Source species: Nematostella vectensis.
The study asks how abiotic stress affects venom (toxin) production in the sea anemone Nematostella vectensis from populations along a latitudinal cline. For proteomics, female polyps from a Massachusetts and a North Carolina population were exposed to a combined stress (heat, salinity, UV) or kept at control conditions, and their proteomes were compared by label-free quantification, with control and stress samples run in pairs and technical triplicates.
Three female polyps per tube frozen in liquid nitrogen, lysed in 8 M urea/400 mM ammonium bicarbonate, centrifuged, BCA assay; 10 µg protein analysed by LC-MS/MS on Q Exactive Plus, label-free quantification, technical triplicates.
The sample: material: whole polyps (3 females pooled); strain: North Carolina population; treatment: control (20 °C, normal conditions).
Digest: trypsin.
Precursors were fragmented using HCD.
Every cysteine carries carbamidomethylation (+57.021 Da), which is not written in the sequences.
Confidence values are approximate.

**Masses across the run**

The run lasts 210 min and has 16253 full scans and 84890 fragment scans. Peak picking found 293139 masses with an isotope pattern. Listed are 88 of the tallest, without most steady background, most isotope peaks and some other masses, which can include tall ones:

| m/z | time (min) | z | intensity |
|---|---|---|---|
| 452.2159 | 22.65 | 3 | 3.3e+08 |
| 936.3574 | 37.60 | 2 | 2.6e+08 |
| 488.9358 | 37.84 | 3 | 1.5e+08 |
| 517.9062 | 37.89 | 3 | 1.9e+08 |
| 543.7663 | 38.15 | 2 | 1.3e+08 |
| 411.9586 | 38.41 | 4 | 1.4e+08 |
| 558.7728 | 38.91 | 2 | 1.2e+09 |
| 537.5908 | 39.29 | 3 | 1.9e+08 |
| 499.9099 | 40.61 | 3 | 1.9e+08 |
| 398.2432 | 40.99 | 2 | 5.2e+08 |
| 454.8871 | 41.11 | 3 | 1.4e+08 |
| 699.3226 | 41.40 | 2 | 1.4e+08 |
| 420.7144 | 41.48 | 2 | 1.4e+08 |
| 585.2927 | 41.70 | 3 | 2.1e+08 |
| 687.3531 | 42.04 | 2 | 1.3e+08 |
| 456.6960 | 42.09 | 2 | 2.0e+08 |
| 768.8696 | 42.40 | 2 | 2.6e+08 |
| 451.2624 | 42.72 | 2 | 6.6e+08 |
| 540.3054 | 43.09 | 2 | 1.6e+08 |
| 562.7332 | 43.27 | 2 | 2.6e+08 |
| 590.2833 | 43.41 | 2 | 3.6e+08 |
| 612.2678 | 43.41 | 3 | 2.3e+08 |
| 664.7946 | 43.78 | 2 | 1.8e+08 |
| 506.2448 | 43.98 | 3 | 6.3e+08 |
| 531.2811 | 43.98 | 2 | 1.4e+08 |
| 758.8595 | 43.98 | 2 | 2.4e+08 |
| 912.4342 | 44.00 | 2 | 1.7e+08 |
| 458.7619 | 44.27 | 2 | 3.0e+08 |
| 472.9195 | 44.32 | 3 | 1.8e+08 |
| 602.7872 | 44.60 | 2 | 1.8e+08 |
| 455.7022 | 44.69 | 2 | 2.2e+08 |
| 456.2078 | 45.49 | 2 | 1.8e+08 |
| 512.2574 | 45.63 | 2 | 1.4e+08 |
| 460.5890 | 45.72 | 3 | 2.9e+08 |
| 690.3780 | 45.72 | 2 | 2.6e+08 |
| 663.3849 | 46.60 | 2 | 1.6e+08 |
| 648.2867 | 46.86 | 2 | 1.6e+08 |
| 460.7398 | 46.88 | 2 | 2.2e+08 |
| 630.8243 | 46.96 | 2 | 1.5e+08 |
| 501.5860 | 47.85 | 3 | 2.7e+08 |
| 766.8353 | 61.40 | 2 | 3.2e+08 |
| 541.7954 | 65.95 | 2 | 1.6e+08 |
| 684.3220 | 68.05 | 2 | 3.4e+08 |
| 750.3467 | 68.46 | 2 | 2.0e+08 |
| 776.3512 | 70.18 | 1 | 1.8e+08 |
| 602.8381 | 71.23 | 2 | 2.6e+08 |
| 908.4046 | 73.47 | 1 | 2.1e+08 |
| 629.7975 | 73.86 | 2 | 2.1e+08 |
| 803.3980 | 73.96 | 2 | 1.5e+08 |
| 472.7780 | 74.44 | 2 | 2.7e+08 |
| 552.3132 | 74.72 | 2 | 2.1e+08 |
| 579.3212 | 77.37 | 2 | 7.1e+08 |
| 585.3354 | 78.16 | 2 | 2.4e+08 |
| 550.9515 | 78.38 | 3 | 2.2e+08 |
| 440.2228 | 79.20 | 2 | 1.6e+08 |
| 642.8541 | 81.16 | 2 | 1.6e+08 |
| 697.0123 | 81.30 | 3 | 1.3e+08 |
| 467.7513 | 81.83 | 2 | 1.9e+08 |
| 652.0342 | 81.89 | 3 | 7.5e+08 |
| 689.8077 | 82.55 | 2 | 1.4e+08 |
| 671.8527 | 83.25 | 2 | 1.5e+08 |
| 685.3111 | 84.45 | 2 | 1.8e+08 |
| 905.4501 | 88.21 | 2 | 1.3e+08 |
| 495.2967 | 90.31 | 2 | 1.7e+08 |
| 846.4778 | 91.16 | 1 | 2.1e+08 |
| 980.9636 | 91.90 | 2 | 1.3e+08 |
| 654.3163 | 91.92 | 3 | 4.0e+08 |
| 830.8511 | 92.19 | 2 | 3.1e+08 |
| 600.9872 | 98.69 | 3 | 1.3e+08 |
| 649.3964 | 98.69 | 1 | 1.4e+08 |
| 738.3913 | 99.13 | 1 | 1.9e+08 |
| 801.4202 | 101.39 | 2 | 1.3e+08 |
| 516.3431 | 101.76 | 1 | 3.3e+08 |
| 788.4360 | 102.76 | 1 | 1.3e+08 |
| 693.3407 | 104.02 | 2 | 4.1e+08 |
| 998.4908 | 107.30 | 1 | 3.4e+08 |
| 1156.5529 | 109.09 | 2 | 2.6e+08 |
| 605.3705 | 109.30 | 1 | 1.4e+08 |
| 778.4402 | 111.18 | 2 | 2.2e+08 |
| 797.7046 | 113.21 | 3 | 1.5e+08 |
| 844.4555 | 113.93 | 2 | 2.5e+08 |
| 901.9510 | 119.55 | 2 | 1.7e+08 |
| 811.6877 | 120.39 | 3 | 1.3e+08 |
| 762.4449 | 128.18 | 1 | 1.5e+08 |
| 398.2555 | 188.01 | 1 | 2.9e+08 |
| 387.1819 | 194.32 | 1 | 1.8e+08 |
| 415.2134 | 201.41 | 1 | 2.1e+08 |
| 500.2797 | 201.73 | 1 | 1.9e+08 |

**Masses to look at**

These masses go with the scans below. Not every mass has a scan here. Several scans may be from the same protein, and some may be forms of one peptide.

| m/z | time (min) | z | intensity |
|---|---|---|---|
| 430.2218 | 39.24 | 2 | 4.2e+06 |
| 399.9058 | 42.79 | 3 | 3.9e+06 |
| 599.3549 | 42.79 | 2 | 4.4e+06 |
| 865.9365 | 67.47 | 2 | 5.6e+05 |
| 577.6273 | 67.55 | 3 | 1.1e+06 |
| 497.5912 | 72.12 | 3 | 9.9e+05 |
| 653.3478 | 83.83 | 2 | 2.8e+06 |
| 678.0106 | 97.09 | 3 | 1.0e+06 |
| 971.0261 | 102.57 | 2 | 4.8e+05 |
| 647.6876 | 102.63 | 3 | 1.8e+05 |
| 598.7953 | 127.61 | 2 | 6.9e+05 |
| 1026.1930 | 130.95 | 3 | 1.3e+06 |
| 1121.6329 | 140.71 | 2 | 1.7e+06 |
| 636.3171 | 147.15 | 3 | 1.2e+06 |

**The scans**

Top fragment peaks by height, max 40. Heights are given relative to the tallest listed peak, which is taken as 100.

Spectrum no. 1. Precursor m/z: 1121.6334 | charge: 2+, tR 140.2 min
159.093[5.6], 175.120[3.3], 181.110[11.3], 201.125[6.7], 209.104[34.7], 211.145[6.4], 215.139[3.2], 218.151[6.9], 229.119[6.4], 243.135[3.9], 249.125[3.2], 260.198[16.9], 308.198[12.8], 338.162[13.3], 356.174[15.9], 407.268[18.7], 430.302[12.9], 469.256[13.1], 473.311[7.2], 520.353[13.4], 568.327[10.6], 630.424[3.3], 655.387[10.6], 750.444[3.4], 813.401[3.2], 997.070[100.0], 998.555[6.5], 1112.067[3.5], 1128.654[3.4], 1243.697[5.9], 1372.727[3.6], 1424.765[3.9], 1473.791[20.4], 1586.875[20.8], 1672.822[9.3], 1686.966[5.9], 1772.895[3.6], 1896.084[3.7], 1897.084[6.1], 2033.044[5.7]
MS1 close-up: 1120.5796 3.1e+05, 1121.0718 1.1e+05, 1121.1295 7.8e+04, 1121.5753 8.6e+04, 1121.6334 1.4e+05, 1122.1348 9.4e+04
Annotated peaks:
260.20: y(2)
430.30: y(4)
630.42: y(6)
1128.65: y(10)
1243.70: y(11)
1372.73: y(12)
1473.79: y(13)
1586.88: y(14)
1896.08: y(17)
997.07: y(18)²⁺
249.13: b(2)
655.39: b(6)
998.56: b(9)
201.13: int SI
211.15: int PL
215.14: int IT
308.20: int PPL
407.27: int PPLV
520.35: int PPLVI
1897.08: y(17)+i
Top hit: FTPPLVITEDQLQESIGIIK isolated at M+1
Match confidence: firm
From: Ornithine aminotransferase (NEMVEDRAFT_v1g159041, A7RIC3)

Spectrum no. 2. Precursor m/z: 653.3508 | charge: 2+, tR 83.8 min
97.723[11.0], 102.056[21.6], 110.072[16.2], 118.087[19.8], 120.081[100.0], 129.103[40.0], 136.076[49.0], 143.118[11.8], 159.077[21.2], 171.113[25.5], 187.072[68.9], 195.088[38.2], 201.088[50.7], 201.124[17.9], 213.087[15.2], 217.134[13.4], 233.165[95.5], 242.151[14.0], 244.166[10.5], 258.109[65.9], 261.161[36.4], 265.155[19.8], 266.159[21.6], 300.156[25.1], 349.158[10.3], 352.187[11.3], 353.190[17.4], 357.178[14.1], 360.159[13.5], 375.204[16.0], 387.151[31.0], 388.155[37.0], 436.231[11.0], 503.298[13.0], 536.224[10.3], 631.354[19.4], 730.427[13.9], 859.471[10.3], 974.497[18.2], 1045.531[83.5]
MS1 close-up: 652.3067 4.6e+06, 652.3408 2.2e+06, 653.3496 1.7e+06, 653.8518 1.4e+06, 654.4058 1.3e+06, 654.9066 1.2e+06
Annotated peaks:
503.30: y(5)
631.35: y(6)
730.43: y(7)
859.47: y(8)
974.50: y(9)
1045.53: y(10)
261.16: b(2)
233.17: a(2)
300.16: int IAD
357.18: int EVQ
102.06: immonium E
120.08: immonium F
Top hit: FIADEVQTGLGR
Match confidence: firm
From: Ornithine aminotransferase (NEMVEDRAFT_v1g159041, A7RIC3)

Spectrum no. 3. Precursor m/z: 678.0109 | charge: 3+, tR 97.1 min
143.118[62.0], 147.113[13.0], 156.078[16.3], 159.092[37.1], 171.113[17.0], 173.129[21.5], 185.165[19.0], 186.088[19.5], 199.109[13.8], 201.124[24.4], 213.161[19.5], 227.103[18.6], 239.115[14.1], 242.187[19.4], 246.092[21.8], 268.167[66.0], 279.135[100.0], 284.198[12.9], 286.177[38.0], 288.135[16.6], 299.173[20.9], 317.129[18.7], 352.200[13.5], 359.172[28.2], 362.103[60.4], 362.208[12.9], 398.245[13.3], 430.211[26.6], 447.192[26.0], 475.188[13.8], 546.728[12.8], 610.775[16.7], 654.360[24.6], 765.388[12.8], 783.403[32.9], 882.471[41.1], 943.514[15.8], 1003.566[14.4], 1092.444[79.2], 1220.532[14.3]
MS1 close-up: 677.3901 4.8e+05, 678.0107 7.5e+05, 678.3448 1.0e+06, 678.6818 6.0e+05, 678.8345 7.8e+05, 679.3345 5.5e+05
Annotated peaks:
147.11: y(1)
1092.44: y(9)
546.73: y(9)²⁺
1220.53: y(10)
610.78: y(10)²⁺
171.11: b(2)
143.12: a(2)
284.20: int AIV
299.17: int NAI
317.13: int MNA
398.25: int NAIV
430.21: int LMNA
159.09: immonium W
Top hit: GLMNAIVIKPSDDCNAWK
Match confidence: tentative
From: Ornithine aminotransferase (NEMVEDRAFT_v1g159041, A7RIC3), if the peptide is right

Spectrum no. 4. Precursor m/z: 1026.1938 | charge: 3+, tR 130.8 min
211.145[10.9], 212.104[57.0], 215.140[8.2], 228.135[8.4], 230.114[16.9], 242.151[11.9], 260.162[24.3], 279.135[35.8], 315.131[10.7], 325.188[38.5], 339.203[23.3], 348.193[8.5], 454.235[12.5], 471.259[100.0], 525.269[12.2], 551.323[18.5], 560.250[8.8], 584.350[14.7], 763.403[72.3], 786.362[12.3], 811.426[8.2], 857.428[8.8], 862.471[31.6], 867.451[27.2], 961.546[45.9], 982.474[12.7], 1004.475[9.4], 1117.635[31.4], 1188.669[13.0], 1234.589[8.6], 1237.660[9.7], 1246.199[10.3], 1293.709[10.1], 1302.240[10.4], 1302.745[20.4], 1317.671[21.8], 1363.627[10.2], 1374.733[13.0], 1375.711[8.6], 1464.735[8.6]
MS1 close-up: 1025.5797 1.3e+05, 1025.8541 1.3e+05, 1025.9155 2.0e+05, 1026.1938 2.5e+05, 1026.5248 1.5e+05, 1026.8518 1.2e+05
Annotated peaks:
551.32: y(5)
763.40: y(7)
862.47: y(8)
961.55: y(9)
1117.64: y(11)
1188.67: y(12)
1374.73: y(14)
786.36: b(8)
1004.48: b(10)
1234.59: b(12)
1363.63: b(13)
260.16: a(3)
228.14: int AGV
315.13: int QGE
339.20: int PIQ
525.27: int PIQGE
Top hit: SISDPNTAAFMVEPIQGEAGVVVPDAGYLK isolated at M+1
Match confidence: good
From: Ornithine aminotransferase (NEMVEDRAFT_v1g159041, A7RIC3)

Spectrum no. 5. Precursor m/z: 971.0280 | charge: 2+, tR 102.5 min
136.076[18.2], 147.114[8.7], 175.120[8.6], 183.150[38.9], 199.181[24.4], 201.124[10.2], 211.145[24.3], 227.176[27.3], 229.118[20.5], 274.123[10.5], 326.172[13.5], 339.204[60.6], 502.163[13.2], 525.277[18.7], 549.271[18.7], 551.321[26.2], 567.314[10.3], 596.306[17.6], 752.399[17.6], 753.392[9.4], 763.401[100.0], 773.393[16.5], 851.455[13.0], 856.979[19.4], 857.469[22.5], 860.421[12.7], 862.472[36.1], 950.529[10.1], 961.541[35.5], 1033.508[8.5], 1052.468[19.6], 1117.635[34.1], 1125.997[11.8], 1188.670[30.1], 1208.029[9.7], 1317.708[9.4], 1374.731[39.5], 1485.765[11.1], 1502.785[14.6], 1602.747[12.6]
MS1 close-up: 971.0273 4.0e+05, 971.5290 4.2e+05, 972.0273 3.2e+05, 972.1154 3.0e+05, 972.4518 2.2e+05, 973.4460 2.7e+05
Annotated peaks:
147.11: y(1)
551.32: y(5)
763.40: y(7)
862.47: y(8)
961.54: y(9)
1117.64: y(11)
1188.67: y(12)
1317.71: y(13)
1374.73: y(14)
1502.79: y(15)
856.98: y(17)²⁺
229.12: b(2)
326.17: b(3)
567.31: b(5)
753.39: b(7)
1485.77: y(15)-NH3
201.12: a(2)
183.15: int PI-CO
211.15: int PI
339.20: int PIQ
596.31: int PIQGEA
136.08: immonium Y
Top hit: VEPIQGEAGVVVPDAGYLK
Match confidence: firm
From: Ornithine aminotransferase (NEMVEDRAFT_v1g159041, A7RIC3)

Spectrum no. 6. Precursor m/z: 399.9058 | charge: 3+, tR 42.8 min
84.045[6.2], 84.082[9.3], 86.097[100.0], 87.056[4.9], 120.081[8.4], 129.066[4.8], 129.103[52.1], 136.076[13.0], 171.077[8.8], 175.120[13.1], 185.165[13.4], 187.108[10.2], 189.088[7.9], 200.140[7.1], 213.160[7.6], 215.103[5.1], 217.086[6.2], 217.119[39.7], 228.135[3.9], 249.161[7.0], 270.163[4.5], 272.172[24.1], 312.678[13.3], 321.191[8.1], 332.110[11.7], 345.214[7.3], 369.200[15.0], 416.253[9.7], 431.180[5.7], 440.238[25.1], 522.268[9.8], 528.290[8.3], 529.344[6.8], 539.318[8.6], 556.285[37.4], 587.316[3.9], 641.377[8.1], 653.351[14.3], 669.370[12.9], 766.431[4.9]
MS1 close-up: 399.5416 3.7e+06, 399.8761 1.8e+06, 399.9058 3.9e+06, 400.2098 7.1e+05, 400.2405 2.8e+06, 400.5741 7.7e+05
Annotated peaks:
217.12: y(2)
345.21: y(3)
416.25: y(4)
556.29: b(5)
669.37: b(6)
528.29: a(5)
641.38: a(6)
84.08: immonium K-NH3
86.10: immonium L/I
87.06: immonium N
Top hit: LRDNGLLAKPT
Match confidence: firm
From: Ornithine aminotransferase (NEMVEDRAFT_v1g159041, A7RIC3)

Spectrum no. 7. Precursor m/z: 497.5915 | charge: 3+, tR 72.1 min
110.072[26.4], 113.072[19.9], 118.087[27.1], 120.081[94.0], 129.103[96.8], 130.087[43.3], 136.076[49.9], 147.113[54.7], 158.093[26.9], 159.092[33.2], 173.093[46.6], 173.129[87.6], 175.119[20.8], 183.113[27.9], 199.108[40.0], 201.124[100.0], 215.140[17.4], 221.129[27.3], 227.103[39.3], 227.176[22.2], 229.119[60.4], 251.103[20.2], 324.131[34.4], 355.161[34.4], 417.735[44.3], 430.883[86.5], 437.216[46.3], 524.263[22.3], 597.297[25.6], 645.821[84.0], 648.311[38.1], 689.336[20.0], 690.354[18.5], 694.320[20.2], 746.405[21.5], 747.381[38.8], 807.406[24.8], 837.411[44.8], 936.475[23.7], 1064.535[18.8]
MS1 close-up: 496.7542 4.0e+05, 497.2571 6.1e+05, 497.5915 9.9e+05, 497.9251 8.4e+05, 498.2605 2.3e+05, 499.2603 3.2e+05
Annotated peaks:
147.11: y(1)
837.41: y(6)
936.48: y(7)
1064.54: y(8)
597.30: y(9)²⁺
645.82: y(10)²⁺
430.88: y(10)³⁺
689.34: y(11)²⁺
201.12: b(2)
129.10: y(1)-H2O
130.09: y(1)-NH3
524.26: y(8)-NH3²⁺
183.11: b(2)-H2O
173.13: a(2)
199.11: int PE-CO
227.10: int PE
355.16: int PEQ
120.08: immonium F
Top hit: LSPEQVFEREEK
Match confidence: firm
From: Ornithine aminotransferase (NEMVEDRAFT_v1g159041, A7RIC3)

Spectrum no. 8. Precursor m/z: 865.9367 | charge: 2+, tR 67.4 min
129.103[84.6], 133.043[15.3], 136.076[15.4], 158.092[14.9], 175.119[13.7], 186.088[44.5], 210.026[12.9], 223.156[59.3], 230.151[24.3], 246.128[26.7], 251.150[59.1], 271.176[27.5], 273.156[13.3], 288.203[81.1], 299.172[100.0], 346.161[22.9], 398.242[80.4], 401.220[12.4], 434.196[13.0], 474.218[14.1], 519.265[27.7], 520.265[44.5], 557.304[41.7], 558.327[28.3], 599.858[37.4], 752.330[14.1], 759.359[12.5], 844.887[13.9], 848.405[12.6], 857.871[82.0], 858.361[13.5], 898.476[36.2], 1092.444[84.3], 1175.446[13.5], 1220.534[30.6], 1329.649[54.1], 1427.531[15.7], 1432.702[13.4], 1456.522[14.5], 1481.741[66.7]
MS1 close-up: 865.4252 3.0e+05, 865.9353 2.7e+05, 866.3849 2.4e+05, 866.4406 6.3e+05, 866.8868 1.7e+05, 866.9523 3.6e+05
Annotated peaks:
1092.44: y(9)
1220.53: y(10)
1432.70: y(12)
186.09: b(2)
299.17: b(3)
398.24: b(4)
129.10: y(1)-H2O
158.09: a(2)
271.18: a(3)
133.04: immonium C(cam)
Top hit: NAIVIKPSDDCNAWK
Match confidence: good
From: Ornithine aminotransferase (NEMVEDRAFT_v1g159041, A7RIC3)

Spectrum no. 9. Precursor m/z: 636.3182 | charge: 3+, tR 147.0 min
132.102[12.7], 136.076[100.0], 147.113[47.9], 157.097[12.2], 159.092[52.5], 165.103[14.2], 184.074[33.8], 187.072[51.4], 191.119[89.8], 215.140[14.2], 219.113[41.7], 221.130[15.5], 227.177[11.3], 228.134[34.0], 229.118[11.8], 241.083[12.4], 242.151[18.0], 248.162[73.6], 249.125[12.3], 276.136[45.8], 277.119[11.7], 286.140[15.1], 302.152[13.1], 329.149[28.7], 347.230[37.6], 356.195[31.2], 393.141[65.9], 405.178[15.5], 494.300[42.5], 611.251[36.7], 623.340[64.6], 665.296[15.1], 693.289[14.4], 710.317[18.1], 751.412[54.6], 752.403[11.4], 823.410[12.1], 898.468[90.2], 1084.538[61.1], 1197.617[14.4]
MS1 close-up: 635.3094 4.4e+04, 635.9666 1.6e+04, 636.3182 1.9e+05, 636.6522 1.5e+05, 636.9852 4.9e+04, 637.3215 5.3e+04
Annotated peaks:
147.11: y(1)
248.16: y(2)
347.23: y(3)
494.30: y(4)
623.34: y(5)
751.41: y(6)
898.47: y(7)
1084.54: y(9)
1197.62: y(10)
219.11: b(2)
611.25: b(5)
710.32: b(6)
823.41: b(7)
693.29: b(6)-NH3
191.12: a(2)
187.07: int GE
249.13: int EF-CO
276.14: int FQ
277.12: int EF
329.15: int NDV
393.14: int YND
405.18: int EFQ
136.08: immonium Y
Top hit: AFYNDVLGEFQEFVTK
Match confidence: firm
From: Ornithine aminotransferase (NEMVEDRAFT_v1g159041, A7RIC3)

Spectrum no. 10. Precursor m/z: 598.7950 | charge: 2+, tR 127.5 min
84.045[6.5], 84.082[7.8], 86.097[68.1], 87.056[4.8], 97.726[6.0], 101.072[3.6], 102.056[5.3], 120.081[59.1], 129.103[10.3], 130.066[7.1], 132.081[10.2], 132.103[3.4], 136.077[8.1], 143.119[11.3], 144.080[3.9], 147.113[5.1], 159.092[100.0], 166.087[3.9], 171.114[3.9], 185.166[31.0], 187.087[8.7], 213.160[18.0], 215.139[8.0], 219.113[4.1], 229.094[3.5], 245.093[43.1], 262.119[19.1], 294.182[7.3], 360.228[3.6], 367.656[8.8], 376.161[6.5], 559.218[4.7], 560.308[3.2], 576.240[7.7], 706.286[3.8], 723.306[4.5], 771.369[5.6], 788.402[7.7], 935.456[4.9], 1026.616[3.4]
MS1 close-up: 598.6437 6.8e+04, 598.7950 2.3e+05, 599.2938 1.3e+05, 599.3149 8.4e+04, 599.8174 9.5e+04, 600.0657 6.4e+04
Annotated peaks:
262.12: y(2)
213.16: b(2)
360.23: b(3)
560.31: b(5)
788.40: b(7)
935.46: b(8)
771.37: b(7)-NH3
185.17: a(2)
219.11: int FA
229.09: int NN
376.16: int NNF
84.05: immonium E-H2O
86.10: immonium L/I
87.06: immonium N
102.06: immonium E
120.08: immonium F
159.09: immonium W
Top hit: IVFAENNFWG
Match confidence: fair
From: Ornithine aminotransferase (NEMVEDRAFT_v1g159041, A7RIC3), if the peptide is right

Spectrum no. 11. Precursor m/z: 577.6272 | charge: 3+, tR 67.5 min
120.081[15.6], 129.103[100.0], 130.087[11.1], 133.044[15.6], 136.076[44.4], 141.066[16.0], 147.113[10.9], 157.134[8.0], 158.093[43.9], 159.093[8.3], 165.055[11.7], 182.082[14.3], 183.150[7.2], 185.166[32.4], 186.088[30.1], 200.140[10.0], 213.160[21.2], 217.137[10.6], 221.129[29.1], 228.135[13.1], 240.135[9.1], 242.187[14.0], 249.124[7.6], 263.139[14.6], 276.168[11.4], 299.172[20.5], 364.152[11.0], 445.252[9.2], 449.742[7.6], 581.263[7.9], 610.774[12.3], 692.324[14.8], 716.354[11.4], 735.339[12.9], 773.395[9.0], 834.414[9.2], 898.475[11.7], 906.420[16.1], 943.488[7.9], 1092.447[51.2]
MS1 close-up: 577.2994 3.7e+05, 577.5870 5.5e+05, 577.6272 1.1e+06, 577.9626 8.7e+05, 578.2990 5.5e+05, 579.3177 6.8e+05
The same neutral mass as scan 8, at another charge and at about the same time. Shared peaks include scan 8's b(2), b(3) and y(9).
Annotated peaks:
147.11: y(1)
1092.45: y(9)
610.77: y(10)²⁺
773.40: y(13)²⁺
186.09: b(2)
299.17: b(3)
129.10: y(1)-H2O
130.09: y(1)-NH3
158.09: a(2)
133.04: immonium C(cam)
159.09: immonium W
Top hit: NAIVIKPSDDCNAWK
Match confidence: good
From: Ornithine aminotransferase (NEMVEDRAFT_v1g159041, A7RIC3)

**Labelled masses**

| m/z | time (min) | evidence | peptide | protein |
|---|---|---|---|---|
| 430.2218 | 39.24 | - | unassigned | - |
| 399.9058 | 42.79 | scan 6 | LRDNGLLAKPT | Ornithine aminotransferase (A7RIC3) |
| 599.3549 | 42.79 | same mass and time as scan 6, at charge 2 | LRDNGLLAKPT | Ornithine aminotransferase (A7RIC3) |
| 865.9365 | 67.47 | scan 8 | NAIVIKPSDDCNAWK | Ornithine aminotransferase (A7RIC3) |
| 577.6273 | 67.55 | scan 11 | NAIVIKPSDDCNAWK | Ornithine aminotransferase (A7RIC3) |
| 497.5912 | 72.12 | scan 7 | LSPEQVFEREEK | Ornithine aminotransferase (A7RIC3) |
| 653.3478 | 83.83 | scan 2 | FIADEVQTGLGR | Ornithine aminotransferase (A7RIC3) |
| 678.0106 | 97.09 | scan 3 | GLMNAIVIKPSDDCNAWK (uncertain) | Ornithine aminotransferase (A7RIC3), if the peptide is right |
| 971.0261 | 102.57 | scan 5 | VEPIQGEAGVVVPDAGYLK | Ornithine aminotransferase (A7RIC3) |
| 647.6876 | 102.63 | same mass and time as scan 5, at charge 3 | VEPIQGEAGVVVPDAGYLK | Ornithine aminotransferase (A7RIC3) |
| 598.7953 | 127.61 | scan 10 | IVFAENNFWG (uncertain) | Ornithine aminotransferase (A7RIC3), if the peptide is right |
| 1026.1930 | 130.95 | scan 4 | SISDPNTAAFMVEPIQGEAGVVVPDAGYLK isolated at M+1 | Ornithine aminotransferase (A7RIC3) |
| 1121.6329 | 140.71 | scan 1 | FTPPLVITEDQLQESIGIIK isolated at M+1 | Ornithine aminotransferase (A7RIC3) |
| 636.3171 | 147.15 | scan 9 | AFYNDVLGEFQEFVTK | Ornithine aminotransferase (A7RIC3) |

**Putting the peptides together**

- Scans 1, 2, 4, 5, 6, 7, 8, 9 and 11: 8 peptides of Ornithine aminotransferase (NEMVEDRAFT_v1g159041, A7RIC3). These scans cover residues 29-40, 105-120, 209-238, 251-262, 369-383, 388-398 and 405-424 of its 431 residues. Scans 3 and 10 may belong here too.